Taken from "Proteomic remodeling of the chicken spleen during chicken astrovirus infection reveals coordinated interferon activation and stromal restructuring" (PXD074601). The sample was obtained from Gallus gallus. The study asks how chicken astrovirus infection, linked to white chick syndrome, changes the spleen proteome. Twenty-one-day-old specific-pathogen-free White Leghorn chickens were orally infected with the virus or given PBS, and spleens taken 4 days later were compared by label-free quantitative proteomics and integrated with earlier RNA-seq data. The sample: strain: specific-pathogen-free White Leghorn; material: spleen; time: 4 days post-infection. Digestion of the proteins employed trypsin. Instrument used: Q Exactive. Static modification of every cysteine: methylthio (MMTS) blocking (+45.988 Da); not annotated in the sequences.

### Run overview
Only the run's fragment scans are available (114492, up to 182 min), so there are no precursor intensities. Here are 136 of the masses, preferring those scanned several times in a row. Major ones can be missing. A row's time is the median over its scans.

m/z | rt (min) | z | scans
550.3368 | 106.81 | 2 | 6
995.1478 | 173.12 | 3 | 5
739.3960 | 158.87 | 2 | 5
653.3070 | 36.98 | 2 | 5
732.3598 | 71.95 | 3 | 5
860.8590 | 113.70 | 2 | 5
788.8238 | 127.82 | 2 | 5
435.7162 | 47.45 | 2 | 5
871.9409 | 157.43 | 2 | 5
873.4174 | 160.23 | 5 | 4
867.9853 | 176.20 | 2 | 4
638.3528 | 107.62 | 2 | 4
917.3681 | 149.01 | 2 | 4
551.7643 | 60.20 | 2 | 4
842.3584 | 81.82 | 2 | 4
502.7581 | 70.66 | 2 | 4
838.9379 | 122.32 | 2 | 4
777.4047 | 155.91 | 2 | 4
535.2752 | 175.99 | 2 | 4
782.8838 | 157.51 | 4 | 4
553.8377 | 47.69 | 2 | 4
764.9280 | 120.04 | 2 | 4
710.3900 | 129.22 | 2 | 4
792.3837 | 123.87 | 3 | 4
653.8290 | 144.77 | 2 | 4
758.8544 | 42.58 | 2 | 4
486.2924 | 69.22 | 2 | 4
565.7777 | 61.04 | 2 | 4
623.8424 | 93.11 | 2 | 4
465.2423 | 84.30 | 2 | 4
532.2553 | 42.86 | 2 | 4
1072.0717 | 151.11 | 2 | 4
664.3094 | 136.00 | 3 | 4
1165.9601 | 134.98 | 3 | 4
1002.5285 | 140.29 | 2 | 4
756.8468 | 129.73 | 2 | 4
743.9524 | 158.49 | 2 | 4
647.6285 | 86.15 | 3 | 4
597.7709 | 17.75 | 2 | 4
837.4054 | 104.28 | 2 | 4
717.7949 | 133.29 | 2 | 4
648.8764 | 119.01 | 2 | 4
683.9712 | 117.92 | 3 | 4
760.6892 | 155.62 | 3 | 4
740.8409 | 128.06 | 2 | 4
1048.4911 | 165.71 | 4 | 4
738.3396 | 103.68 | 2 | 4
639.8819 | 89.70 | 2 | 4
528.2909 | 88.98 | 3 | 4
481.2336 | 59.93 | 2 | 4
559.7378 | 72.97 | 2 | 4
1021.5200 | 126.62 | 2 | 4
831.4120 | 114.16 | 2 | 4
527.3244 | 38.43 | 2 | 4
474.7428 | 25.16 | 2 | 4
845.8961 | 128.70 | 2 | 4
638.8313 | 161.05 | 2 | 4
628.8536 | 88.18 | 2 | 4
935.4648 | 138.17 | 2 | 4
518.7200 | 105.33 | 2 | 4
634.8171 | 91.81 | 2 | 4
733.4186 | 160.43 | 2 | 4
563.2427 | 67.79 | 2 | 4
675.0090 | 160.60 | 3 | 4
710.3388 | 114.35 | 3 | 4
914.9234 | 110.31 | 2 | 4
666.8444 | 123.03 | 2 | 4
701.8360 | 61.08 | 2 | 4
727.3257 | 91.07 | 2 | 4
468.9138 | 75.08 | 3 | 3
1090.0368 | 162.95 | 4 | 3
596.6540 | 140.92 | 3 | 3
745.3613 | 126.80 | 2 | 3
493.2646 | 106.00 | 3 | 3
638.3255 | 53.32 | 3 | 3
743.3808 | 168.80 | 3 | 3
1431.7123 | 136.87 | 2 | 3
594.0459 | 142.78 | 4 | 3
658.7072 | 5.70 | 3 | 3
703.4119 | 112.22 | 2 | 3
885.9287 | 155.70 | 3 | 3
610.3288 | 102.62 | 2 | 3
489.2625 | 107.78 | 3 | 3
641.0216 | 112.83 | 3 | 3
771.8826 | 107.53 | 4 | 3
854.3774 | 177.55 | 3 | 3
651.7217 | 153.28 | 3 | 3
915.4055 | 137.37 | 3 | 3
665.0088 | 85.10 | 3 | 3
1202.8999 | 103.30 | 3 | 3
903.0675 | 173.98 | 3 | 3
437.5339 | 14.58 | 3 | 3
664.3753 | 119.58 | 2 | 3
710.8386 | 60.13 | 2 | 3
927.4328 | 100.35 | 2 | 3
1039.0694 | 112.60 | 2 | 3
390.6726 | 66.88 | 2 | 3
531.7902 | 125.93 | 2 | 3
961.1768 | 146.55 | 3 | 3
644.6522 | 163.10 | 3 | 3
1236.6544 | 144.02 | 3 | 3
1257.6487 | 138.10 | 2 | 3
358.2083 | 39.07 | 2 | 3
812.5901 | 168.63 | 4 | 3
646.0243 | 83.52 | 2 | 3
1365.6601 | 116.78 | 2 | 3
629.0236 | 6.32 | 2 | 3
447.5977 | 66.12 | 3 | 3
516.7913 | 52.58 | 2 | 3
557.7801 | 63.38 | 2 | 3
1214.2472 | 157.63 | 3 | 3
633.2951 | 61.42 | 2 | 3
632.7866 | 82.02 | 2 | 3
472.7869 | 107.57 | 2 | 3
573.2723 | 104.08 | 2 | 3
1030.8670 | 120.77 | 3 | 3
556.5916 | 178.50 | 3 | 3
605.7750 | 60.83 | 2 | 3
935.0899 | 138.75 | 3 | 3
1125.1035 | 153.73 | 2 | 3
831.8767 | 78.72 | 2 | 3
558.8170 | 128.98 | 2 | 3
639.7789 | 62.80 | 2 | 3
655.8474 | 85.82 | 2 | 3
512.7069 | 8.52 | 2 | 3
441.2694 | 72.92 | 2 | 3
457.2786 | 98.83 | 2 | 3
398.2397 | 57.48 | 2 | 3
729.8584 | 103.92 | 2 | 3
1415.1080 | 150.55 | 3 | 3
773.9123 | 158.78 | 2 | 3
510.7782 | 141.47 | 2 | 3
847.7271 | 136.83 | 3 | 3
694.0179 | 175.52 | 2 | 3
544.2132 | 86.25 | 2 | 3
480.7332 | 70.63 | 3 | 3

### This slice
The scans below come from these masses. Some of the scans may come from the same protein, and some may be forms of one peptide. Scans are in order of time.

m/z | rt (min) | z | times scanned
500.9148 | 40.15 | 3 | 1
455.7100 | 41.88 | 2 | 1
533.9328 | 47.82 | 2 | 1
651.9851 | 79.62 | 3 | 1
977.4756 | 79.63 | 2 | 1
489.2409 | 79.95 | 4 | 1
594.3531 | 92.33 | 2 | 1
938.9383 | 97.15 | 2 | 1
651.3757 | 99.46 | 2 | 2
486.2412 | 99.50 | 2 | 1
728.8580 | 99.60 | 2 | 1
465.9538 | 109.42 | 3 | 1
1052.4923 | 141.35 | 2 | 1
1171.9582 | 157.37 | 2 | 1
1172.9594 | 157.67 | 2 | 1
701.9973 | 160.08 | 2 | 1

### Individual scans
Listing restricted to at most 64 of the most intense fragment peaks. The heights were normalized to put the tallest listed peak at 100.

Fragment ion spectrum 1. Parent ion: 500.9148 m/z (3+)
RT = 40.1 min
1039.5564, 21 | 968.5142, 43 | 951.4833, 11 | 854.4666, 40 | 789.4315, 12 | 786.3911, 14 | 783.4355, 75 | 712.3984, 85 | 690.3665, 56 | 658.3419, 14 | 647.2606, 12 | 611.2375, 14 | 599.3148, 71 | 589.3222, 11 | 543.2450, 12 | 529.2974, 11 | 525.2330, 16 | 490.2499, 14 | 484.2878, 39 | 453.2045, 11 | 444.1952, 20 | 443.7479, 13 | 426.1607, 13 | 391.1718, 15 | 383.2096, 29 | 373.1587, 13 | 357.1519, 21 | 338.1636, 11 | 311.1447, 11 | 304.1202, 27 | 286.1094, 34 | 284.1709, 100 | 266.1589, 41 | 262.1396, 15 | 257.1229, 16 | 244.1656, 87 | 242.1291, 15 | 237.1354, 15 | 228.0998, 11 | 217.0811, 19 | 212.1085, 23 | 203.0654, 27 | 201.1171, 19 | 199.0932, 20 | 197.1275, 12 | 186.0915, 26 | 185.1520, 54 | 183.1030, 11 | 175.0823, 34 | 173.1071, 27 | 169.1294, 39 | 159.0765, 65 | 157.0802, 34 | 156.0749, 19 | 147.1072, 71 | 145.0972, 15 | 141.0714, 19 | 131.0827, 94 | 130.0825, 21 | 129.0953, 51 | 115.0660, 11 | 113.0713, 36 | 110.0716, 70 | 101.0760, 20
Best candidate: ASSDTANAALDTVHK, probability 0.99
Matched peaks: 110.0716 Imm-H | 131.0827 a2 | 159.0765 b2 | 228.0998 b3-18 | 257.1229 int ANA | 266.1589 y2-18 | 284.1709 y2 | 484.2878 y4 | 599.3148 y5 | 647.2606 b7 | 712.3984 y6 | 783.4355 y7 | 854.4666 y8 | 951.4833 y9-17 | 968.5142 y9 | 1039.5564 y10

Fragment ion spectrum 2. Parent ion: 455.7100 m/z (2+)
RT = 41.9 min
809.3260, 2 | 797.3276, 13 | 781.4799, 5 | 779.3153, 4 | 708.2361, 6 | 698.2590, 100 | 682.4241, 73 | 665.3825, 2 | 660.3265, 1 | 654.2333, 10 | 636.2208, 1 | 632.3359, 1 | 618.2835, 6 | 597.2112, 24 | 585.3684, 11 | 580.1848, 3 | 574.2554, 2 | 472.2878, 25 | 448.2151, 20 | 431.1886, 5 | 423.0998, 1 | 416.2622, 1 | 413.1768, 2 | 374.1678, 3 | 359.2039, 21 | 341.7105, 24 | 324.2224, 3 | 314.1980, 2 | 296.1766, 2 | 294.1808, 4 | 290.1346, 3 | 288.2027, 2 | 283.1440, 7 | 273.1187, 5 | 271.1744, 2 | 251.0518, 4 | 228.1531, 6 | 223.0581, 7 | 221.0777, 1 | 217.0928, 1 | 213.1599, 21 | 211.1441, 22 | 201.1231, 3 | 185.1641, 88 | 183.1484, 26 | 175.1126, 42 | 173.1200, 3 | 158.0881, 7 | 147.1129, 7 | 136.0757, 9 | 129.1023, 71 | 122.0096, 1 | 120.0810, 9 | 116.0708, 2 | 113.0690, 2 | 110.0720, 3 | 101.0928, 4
Best candidate: LVTCGTDR, probability 0.99
Matched peaks: 185.1641 a2 | 213.1599 b2 | 273.1187 y2-17 | 374.1678 y3-17 | 423.0998 int CGTD | 431.1886 y4-17 | 448.2151 y4 | 580.1848 y5-17 | 597.2112 y5 | 698.2590 y6 | 779.3153 y7-18 | 797.3276 y7
Likely also present: KVPIIPSR/2 at m/z 455.30, with 359.2039 y3 | 472.2878 y4 | 585.3684 y5 | 682.4241 y6

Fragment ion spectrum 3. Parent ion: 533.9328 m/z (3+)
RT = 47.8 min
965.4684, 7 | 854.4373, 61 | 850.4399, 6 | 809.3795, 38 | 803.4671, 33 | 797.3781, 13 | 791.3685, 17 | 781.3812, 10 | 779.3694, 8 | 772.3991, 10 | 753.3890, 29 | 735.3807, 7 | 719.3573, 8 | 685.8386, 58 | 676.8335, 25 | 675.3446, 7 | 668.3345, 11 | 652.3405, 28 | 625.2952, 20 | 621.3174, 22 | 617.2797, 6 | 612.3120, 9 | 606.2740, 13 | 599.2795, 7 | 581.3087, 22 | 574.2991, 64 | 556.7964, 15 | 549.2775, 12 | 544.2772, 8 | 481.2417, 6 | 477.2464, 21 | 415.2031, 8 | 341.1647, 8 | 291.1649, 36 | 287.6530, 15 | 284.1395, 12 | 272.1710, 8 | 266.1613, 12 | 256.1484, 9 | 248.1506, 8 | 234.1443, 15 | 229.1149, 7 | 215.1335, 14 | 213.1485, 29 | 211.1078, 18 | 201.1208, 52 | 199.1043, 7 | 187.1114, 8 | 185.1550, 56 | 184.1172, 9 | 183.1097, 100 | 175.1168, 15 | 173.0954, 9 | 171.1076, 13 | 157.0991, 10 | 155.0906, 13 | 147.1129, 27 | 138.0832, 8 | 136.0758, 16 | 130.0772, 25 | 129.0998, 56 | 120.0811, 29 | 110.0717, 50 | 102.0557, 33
Best candidate: EVEERPSPTPWGSK picked at isotope +1, probability 0.99
Matched peaks: 102.0557 a1 | 147.1129 y1 | 201.1208 a2 | 211.1078 b2-18 | 234.1443 y2 | 287.6530 y5^2 | 291.1649 y3 | 477.2464 y4 | 556.7964 y10^2 | 574.2991 y5 | 612.3120 y11-18^2 | 621.3174 y11^2 | 625.2952 b5-18 | 675.3446 y6 | 676.8335 y12-18^2 | 685.8386 y12^2 | 772.3991 y7 | 809.3795 b7-18

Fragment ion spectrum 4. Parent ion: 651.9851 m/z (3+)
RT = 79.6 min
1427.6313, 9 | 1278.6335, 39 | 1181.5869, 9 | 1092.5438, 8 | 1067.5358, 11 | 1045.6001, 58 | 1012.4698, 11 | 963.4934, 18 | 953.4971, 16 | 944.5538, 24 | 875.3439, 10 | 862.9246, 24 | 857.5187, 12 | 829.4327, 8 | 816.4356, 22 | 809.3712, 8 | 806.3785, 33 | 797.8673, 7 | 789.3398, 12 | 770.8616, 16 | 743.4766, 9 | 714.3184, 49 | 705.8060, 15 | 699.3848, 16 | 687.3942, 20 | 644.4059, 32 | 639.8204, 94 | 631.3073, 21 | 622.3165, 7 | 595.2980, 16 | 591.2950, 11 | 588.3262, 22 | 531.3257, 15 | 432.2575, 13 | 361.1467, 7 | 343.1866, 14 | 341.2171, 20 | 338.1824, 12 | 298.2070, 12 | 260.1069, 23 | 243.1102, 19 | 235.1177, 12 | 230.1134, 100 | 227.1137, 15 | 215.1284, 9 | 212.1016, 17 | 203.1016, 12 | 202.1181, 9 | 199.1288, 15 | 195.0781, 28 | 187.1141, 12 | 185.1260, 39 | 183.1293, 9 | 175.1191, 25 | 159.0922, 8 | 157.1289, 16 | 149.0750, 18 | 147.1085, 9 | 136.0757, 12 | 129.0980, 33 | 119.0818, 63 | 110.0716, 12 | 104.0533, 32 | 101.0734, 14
Best candidate: TQIALCPNNHEVHIYR, probability 0.99
Matched peaks: 110.0716 Imm-H | 136.0757 Imm-Y | 175.1191 y1 | 202.1181 a2 | 212.1016 b2-18 | 230.1134 b2 | 338.1824 y2 | 588.3262 y4 | 591.2950 y9^2 | 631.3073 y10-17^2 | 639.8204 y10^2 | 687.3942 y5 | 705.8060 y11-17^2 | 714.3184 y11^2 | 770.8616 y12^2 | 797.8673 y13-17^2 | 806.3785 y13^2 | 816.4356 y6 | 862.9246 y14^2 | 953.4971 y7 | 1067.5358 y8 | 1181.5869 y9 | 1278.6335 y10 | 1427.6313 y11

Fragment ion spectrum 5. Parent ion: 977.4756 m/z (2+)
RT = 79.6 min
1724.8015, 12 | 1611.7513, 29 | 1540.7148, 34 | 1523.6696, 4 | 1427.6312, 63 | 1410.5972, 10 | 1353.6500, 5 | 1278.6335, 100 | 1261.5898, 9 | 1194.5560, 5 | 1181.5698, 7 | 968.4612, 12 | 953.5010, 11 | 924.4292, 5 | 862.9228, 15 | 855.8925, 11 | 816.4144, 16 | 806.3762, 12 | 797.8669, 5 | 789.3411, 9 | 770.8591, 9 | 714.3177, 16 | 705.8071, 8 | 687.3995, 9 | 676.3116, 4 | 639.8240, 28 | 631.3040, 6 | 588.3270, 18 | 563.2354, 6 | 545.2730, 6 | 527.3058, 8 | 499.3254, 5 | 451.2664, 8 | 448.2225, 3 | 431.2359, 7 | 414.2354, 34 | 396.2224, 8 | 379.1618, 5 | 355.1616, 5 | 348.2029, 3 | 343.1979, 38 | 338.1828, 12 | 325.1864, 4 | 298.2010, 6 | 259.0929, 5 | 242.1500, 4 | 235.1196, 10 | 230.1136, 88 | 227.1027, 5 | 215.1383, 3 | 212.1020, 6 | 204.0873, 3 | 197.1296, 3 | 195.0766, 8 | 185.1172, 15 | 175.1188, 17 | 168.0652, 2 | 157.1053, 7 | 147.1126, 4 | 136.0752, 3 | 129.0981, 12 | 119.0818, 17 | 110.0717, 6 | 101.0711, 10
Same neutral mass as scan 4, at another charge and at about the same time. The peaks in common include that scan's y9, y10, y10^2, y11, y11^2, y12^2, y13^2 and y14^2.
Best candidate: TQIALCPNNHEVHIYR, probability 0.99
Matched peaks: 101.0711 Imm-Q | 110.0717 Imm-H | 136.0752 Imm-Y | 175.1188 y1 | 212.1020 b2-18 | 230.1136 b2 | 242.1500 int QI | 325.1864 b3-18 | 338.1828 y2 | 343.1979 b3 | 396.2224 b4-18 | 414.2354 b4 | 451.2664 y3 | 588.3270 y4 | 631.3040 y10-17^2 | 639.8240 y10^2 | 676.3116 b6 | 687.3995 y5 | 705.8071 y11-17^2 | 714.3177 y11^2 | 770.8591 y12^2 | 797.8669 y13-17^2 | 806.3762 y13^2 | 862.9228 y14^2 | 953.5010 y7 | 968.4612 prec-18^2 | 1181.5698 y9 | 1278.6335 y10 | 1410.5972 y11-17 | 1427.6312 y11 | 1540.7148 y12 | 1611.7513 y13

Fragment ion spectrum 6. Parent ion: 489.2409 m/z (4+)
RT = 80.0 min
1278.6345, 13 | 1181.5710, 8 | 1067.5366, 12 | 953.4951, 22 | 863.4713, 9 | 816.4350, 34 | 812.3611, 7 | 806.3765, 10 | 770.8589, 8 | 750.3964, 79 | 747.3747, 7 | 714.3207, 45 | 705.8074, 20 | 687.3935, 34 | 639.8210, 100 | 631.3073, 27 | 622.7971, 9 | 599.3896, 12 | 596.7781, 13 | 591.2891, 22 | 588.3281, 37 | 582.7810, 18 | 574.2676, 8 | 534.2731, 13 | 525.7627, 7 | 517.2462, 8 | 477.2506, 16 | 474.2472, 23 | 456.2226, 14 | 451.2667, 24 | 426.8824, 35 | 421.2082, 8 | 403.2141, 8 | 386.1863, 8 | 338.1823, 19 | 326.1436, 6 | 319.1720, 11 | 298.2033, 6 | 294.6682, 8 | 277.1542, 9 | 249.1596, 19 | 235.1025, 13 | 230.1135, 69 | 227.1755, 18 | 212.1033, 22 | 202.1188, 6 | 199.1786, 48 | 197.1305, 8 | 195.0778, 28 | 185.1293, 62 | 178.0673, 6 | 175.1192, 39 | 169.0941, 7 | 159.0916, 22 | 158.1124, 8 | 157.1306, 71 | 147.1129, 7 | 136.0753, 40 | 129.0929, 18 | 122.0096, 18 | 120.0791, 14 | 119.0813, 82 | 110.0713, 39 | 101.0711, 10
The same neutral mass as scan 4, in a different charge state and at about the same time. Shared peaks include scan 4's y8, y9, y9^2, y10, y10^2, y11^2, y12^2 and y13^2.
Best candidate: TQIALCPNNHEVHIYR, probability 0.99
Matched peaks: 101.0711 Imm-Q | 110.0713 Imm-H | 136.0753 Imm-Y | 175.1192 y1 | 185.1293 int IA | 202.1188 a2 | 212.1033 b2-18 | 230.1135 b2 | 249.1596 int IY-28 | 277.1542 int IY | 294.6682 y4^2 | 326.1436 int PNN | 338.1823 y2 | 426.8824 y10^3 | 451.2667 y3 | 477.2506 y7^2 | 525.7627 y8-17^2 | 534.2731 y8^2 | 582.7810 y9-17^2 | 588.3281 y4 | 591.2891 y9^2 | 631.3073 y10-17^2 | 639.8210 y10^2 | 687.3935 y5 | 705.8074 y11-17^2 | 714.3207 y11^2 | 770.8589 y12^2 | 806.3765 y13^2 | 816.4350 y6 | 953.4951 y7 | 1067.5366 y8 | 1181.5710 y9 | 1278.6345 y10

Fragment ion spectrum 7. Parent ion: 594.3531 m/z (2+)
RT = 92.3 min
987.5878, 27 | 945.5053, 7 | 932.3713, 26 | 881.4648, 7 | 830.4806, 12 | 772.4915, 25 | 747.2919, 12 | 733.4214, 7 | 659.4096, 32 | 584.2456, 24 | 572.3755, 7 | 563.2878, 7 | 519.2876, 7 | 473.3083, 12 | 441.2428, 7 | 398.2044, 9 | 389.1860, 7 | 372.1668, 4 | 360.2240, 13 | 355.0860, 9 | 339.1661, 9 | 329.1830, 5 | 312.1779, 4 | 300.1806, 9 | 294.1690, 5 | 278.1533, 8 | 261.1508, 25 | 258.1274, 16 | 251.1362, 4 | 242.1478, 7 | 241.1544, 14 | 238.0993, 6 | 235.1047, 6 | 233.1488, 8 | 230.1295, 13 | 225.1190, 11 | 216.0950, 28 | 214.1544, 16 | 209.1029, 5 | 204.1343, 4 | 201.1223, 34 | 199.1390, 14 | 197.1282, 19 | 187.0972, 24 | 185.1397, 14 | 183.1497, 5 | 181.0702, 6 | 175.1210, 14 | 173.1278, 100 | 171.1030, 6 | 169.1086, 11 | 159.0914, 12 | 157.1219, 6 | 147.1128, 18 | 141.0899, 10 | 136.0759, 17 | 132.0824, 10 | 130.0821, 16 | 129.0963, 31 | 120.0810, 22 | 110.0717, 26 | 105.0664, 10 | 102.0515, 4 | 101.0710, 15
Best candidate: SISQISVLVGGK, probability 0.99
Matched peaks: 101.0710 Imm-Q | 147.1128 y1 | 173.1278 a2 | 201.1223 b2 | 204.1343 y2 | 329.1830 int ISQ | 360.2240 y4 | 398.2044 b4-18 | 473.3083 y5 | 572.3755 y6 | 659.4096 y7 | 772.4915 y8 | 987.5878 y10

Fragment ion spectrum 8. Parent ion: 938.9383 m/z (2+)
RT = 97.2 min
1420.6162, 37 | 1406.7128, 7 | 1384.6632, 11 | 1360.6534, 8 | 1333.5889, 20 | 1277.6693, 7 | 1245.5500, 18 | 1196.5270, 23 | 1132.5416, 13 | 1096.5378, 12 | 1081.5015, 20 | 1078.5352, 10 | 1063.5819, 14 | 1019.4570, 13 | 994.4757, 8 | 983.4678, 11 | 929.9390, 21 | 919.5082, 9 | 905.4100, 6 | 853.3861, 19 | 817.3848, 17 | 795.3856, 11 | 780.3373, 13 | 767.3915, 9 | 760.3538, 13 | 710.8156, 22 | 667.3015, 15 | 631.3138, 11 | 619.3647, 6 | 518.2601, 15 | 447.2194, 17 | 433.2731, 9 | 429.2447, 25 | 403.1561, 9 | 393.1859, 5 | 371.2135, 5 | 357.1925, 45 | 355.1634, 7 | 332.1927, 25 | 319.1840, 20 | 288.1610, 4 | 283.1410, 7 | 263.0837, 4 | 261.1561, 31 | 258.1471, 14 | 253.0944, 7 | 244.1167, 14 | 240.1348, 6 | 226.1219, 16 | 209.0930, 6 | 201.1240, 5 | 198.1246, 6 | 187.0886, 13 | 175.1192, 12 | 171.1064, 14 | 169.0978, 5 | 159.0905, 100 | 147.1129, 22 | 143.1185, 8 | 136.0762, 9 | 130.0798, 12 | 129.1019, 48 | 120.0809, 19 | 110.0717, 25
Best candidate: VAWVSHDSTLCLADANK picked at isotope +1, probability 0.99
Matched peaks: 110.0717 Imm-H | 129.1019 y1-18 | 143.1185 a2 | 147.1129 y1 | 159.0905 Imm-W | 253.0944 int HD | 261.1561 y2 | 332.1927 y3 | 357.1925 b3 | 447.2194 y4 | 518.2601 y5 | 667.3015 y12^2 | 710.8156 y13^2 | 760.3538 y14^2 | 780.3373 y7 | 795.3856 b7 | 853.3861 y15^2 | 929.9390 prec-17^2 | 983.4678 b9 | 994.4757 y9 | 1078.5352 b10-18 | 1081.5015 y10 | 1096.5378 b10 | 1196.5270 y11 | 1245.5500 b11 | 1333.5889 y12 | 1420.6162 y13

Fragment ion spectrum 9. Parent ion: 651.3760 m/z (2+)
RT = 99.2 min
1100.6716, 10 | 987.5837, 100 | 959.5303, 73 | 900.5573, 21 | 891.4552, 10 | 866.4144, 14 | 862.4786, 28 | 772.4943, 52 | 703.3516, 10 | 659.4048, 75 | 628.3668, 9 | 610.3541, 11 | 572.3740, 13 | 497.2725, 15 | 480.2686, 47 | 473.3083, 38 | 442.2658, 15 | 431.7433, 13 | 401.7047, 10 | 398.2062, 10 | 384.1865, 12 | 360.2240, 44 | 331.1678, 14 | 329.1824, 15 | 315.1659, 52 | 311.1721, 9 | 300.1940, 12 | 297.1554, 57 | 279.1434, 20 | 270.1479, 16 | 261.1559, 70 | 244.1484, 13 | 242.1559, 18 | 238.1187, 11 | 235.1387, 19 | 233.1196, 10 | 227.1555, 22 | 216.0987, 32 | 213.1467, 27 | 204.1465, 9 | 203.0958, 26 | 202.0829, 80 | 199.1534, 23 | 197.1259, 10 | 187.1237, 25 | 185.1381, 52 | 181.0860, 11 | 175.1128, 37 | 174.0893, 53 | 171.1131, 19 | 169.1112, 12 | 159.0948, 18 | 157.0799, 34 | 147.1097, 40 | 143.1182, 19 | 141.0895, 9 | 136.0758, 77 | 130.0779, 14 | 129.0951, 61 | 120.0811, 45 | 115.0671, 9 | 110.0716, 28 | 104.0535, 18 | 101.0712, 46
Relative to scan 7, this peptide measures about 114.05 Da heavier. Shared peaks include that scan's y4, y5, y6, y7, y8 and y10. Moved by the same mass: that scan's b2 to 315.1659 (b3 here), y1 to 261.1559 (y3 here).
Best candidate: NSISQISVLVGGK, probability 0.99
Matched peaks: 101.0712 Imm-Q | 174.0893 a2 | 202.0829 b2 | 261.1559 y3 | 297.1554 b3-18 | 300.1940 int ISV | 311.1721 int ISQ-18 | 315.1659 b3 | 329.1824 int ISQ | 360.2240 y4 | 384.1865 b4-18 | 442.2658 y9-17^2 | 473.3083 y5 | 572.3740 y6 | 659.4048 y7 | 772.4943 y8 | 900.5573 y9 | 987.5837 y10 | 1100.6716 y11

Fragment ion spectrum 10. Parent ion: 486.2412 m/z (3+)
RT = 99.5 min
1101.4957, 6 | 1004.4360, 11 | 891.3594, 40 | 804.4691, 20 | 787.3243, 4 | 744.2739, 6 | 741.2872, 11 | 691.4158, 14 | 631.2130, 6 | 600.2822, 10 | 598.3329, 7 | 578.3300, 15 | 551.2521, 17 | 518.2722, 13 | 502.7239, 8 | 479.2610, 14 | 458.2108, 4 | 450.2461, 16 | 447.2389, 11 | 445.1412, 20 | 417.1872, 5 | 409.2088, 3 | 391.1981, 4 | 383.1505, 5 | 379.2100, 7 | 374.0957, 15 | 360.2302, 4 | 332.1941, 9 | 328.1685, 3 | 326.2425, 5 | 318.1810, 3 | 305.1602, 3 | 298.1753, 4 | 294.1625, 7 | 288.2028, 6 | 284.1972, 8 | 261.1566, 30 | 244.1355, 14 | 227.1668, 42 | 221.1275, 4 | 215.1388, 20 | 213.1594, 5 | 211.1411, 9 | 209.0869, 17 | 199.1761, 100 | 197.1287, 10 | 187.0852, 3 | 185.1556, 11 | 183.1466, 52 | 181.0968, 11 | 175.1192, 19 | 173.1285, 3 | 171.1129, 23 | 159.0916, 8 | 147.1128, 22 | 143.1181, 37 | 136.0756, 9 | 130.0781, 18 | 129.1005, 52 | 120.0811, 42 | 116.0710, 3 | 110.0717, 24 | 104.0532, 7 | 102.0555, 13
Best candidate: LLEPISCHAWNK, probability 0.99
Matched peaks: 102.0555 Imm-E | 110.0717 Imm-H | 129.1005 y1-18 | 147.1128 y1 | 159.0916 Imm-W | 261.1566 y2 | 298.1753 int PIS | 328.1685 y5^2 | 374.0957 int SCH | 447.2389 y3 | 502.7239 y8^2 | 518.2722 y4 | 551.2521 y9^2 | 891.3594 y7 | 1004.4360 y8 | 1101.4957 y9

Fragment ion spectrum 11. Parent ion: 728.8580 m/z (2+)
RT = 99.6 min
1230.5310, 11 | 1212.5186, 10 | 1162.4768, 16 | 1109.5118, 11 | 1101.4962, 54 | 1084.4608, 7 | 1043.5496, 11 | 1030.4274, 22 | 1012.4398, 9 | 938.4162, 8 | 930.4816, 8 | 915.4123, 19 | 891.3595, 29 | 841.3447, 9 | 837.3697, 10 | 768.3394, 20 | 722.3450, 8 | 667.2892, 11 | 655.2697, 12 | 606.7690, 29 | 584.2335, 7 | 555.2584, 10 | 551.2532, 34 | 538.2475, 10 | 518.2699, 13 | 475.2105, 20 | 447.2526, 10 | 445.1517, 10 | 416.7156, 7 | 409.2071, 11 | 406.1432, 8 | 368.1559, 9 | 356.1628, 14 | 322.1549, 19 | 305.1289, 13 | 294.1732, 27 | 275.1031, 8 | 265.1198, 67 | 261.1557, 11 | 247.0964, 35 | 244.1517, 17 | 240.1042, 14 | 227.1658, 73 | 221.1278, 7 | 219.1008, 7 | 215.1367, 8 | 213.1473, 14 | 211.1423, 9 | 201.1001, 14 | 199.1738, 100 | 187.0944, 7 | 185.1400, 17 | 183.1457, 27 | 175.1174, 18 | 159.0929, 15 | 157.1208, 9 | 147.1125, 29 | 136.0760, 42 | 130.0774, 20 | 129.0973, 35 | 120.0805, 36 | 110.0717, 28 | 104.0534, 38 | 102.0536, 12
Same neutral mass as scan 10, in a different charge state and at about the same time. Recurring here: that scan's y1, y2, y4, y7, y9 and y9^2.
Best candidate: LLEPISCHAWNK, probability 0.99
Matched peaks: 102.0536 Imm-E | 110.0717 Imm-H | 147.1125 y1 | 159.0929 Imm-W | 261.1557 y2 | 518.2699 y4 | 551.2532 y9^2 | 584.2335 int PISCH | 606.7690 y10-18^2 | 655.2697 int PISCHA | 891.3595 y7 | 1084.4608 y9-17 | 1101.4962 y9 | 1212.5186 y10-18 | 1230.5310 y10

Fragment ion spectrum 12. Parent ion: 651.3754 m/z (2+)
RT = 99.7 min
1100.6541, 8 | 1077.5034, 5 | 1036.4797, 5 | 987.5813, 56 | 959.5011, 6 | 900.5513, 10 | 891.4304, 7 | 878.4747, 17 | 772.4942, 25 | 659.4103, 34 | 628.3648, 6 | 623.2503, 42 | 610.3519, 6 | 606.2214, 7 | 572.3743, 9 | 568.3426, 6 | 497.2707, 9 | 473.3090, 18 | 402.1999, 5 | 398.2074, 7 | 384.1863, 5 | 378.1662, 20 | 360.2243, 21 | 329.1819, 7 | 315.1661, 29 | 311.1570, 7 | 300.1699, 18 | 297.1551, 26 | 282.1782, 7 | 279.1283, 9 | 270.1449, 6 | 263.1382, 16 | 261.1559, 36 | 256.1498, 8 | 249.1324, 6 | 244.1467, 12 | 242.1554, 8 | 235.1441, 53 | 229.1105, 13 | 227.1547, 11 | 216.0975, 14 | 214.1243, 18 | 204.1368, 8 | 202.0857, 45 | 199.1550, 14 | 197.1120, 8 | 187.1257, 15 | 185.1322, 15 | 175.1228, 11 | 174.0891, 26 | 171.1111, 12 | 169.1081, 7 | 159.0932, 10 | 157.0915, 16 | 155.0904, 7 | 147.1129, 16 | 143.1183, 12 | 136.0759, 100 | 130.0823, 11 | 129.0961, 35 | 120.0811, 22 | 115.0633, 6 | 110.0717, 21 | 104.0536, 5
Same precursor as scan 9. Recurring here: scan 9's y3, y4, y5, y6, y7, y8, y9 and y10.
Best candidate: NSISQISVLVGGK, probability 0.99
Matched peaks: 147.1129 y1 | 174.0891 a2 | 202.0857 b2 | 204.1368 y2 | 261.1559 y3 | 297.1551 b3-18 | 315.1661 b3 | 329.1819 int ISQ | 360.2243 y4 | 384.1863 b4-18 | 402.1999 b4 | 473.3090 y5 | 572.3743 y6 | 659.4103 y7 | 772.4942 y8 | 900.5513 y9 | 987.5813 y10

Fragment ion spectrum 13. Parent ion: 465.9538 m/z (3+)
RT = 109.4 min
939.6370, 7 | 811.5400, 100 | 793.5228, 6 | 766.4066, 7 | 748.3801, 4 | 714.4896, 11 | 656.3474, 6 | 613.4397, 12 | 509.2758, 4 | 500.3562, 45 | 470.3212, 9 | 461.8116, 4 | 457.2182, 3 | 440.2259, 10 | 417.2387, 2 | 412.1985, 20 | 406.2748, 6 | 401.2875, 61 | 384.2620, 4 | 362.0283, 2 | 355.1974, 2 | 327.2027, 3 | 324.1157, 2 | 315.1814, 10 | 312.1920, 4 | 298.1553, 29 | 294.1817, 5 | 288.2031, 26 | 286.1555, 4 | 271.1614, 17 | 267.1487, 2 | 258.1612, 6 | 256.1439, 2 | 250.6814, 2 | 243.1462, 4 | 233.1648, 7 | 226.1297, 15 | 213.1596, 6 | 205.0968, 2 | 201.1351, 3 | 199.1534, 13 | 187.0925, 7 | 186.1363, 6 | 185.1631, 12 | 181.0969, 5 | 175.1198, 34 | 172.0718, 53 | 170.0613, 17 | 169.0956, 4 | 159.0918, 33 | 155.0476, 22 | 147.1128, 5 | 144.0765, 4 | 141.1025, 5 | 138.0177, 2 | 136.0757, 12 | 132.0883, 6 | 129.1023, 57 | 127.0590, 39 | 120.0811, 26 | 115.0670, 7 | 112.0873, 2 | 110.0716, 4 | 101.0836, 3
Best candidate: GNVWKPTLVILR, probability 0.99
Matched peaks: 112.0873 Imm-R-17 | 144.0765 a2 | 155.0476 b2-17 | 159.0918 Imm-W | 172.0718 b2 | 175.1198 y1 | 185.1631 int LV-28 | 213.1596 int LV | 243.1462 a3 | 250.6814 y4^2 | 258.1612 int VW-28 | 286.1555 int VW | 288.2031 y2 | 294.1817 int PTL-18 | 312.1920 int PTL | 315.1814 int WK | 327.2027 int KPT | 384.2620 y3-17 | 401.2875 y3 | 406.2748 y7^2 | 457.2182 b4 | 461.8116 y8-17^2 | 470.3212 y8^2 | 500.3562 y4 | 613.4397 y5 | 714.4896 y6 | 793.5228 y7-18 | 811.5400 y7 | 939.6370 y8

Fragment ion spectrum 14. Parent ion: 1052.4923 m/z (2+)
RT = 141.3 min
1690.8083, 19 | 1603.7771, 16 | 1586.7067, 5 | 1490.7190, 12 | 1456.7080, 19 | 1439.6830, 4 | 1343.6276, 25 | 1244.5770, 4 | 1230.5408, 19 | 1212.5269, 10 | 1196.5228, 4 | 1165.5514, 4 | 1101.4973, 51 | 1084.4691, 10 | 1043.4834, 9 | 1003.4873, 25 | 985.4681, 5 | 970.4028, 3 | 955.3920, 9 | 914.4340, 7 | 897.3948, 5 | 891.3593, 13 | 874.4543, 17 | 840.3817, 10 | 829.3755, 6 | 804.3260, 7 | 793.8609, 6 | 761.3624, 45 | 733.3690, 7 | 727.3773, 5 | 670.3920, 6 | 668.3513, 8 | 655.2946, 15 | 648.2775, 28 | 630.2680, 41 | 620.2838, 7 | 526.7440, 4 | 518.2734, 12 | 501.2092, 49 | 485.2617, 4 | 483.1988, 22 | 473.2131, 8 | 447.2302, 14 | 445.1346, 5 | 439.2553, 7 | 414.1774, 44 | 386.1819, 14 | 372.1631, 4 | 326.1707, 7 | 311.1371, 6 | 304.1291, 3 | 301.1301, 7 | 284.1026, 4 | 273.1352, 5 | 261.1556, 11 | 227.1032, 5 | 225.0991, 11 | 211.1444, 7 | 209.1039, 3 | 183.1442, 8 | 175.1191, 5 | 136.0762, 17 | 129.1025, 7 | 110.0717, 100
Relative to scan 10, the neutral mass is about 647.27 Da heavier. The peaks in common include that scan's y2, y3, y4, y7 and y9.
Best candidate: [Acetyl]-AYHSFLLEPISCHAWNK, probability 0.99
Matched peaks: 110.0717 Imm-H | 129.1025 y1-18 | 136.0762 Imm-Y | 209.1039 int HA | 211.1444 int PI | 225.0991 int HS | 227.1032 int EP | 261.1556 y2 | 273.1352 int YH-28 | 301.1301 int YH | 386.1819 a3 | 414.1774 b3 | 445.1346 int SCHA | 447.2302 y3 | 473.2131 a4 | 483.1988 b4-18 | 501.2092 b4 | 518.2734 y4 | 620.2838 a5 | 630.2680 b5-18 | 648.2775 b5 | 733.3690 a6 | 761.3624 b6 | 793.8609 b13^2 | 804.3260 y6 | 829.3755 b14^2 | 874.4543 b7 | 891.3593 y7 | 914.4340 y15^2 | 1003.4873 b8 | 1043.4834 prec-18^2 | 1084.4691 y9-17 | 1101.4973 y9 | 1212.5269 y10-18 | 1230.5408 y10 | 1343.6276 y11 | 1439.6830 y12-17 | 1456.7080 y12 | 1586.7067 b13 | 1603.7771 y13 | 1690.8083 y14

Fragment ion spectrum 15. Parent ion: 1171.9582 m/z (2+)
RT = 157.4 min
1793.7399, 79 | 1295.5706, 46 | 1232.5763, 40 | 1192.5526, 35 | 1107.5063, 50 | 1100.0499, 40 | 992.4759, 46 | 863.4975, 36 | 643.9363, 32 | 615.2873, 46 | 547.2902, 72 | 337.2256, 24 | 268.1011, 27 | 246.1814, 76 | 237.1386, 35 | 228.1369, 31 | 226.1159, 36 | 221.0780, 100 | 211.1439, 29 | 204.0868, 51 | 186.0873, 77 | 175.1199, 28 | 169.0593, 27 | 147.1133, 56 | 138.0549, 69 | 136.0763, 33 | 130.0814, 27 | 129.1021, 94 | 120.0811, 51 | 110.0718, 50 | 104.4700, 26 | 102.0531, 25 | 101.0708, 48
Best candidate: ANCSQFCTTGMDGGMSIWDVK, probability 0.90
Matched peaks: 101.0708 Imm-Q | 120.0811 Imm-F | 129.1021 y1-18 | 147.1133 y1 | 169.0593 b2-17 | 186.0873 b2 | 246.1814 y2 | 547.2902 y4 | 992.4759 y9 | 1107.5063 y10 | 1295.5706 y12 | 1793.7399 y16

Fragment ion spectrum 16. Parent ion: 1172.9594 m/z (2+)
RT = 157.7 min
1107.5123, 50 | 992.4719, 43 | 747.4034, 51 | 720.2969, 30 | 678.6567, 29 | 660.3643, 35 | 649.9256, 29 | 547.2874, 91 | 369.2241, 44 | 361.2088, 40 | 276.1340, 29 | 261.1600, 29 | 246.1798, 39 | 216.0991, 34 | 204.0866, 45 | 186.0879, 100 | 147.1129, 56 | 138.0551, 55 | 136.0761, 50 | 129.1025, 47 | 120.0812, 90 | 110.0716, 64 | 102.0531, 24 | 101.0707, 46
Best candidate: ANCSQFCTTGMDGGMSIWDVK picked at isotope +2, probability 0.90
Matched peaks: 101.0707 Imm-Q | 120.0812 Imm-F | 129.1025 y1-18 | 147.1129 y1 | 186.0879 b2 | 216.0991 int SQ | 246.1798 y2 | 276.1340 int QF | 361.2088 y3 | 547.2874 y4 | 660.3643 y5 | 747.4034 y6 | 1107.5123 y10

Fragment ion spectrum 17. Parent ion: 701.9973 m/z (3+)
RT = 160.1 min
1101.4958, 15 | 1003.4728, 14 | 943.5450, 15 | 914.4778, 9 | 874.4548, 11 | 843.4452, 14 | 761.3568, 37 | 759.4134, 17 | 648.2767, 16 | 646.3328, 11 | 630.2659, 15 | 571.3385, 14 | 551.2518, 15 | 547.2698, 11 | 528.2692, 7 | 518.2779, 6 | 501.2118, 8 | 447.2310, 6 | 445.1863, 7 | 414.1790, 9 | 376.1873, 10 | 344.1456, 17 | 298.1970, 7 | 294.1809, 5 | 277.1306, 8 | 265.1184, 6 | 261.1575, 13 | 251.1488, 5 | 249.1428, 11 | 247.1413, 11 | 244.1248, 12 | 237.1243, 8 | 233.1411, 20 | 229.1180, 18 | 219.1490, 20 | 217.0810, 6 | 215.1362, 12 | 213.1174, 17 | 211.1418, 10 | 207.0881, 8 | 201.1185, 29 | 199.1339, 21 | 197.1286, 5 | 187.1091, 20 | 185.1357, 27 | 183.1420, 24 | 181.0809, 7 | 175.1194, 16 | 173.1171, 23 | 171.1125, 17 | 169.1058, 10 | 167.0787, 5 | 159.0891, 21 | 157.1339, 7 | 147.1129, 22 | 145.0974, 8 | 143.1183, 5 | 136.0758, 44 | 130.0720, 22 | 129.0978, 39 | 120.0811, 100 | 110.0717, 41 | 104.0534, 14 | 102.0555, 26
Same neutral mass as scan 14, in a different charge state, but 19 min later. Shared peaks include that scan's b5, b6, b7, b8, y2, y3, y4 and y9.
Best candidate: [Acetyl]-AYHSFLLEPISCHAWNK, probability 0.99
Matched peaks: 102.0555 Imm-E | 110.0717 Imm-H | 120.0811 Imm-F | 136.0758 Imm-Y | 147.1129 y1 | 159.0891 Imm-W | 244.1248 y2-17 | 261.1575 y2 | 414.1790 b3 | 447.2310 y3 | 501.2118 b4 | 518.2779 y4 | 551.2518 y9^2 | 630.2659 b5-18 | 648.2767 b5 | 761.3568 b6 | 874.4548 b7 | 1003.4728 b8 | 1101.4958 y9

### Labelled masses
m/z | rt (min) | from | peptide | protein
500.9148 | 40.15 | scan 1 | ASSDTANAALDTVHK | ARPC1B
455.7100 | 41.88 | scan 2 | LVTCGTDR | ARPC1B
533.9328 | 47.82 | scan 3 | EVEERPSPTPWGSK picked at isotope +1 | ARPC1B
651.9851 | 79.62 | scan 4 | TQIALCPNNHEVHIYR | ARPC1B
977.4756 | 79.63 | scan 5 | TQIALCPNNHEVHIYR | ARPC1B
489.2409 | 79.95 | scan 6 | TQIALCPNNHEVHIYR | ARPC1B
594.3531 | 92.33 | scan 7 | SISQISVLVGGK | ARPC1B
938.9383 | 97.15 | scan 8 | VAWVSHDSTLCLADANK picked at isotope +1 | ARPC1B
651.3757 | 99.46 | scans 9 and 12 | NSISQISVLVGGK | ARPC1B
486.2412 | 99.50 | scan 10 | LLEPISCHAWNK | ARPC1B
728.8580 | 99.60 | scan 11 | LLEPISCHAWNK | ARPC1B
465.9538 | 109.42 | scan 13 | GNVWKPTLVILR | ARPC1B
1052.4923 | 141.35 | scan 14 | [Acetyl]-AYHSFLLEPISCHAWNK | ARPC1B
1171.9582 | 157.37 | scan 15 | ANCSQFCTTGMDGGMSIWDVK | ARPC1B
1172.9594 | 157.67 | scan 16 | ANCSQFCTTGMDGGMSIWDVK picked at isotope +2 | ARPC1B
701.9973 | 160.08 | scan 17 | [Acetyl]-AYHSFLLEPISCHAWNK | ARPC1B

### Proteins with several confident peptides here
- Scans 1, 2, 3, 4, 5, 6, 7, 8, 9, 10, 11, 12, 13, 14, 15, 16 and 17: 11 peptides of Actin related protein 2/3 complex subunit 1B (ARPC1B, A0A8V0ZJA4). These scans cover residues 96-112, 115-130, 161-168, 177-188, 269-282, 311-327 and 403-451 of its 463 residues.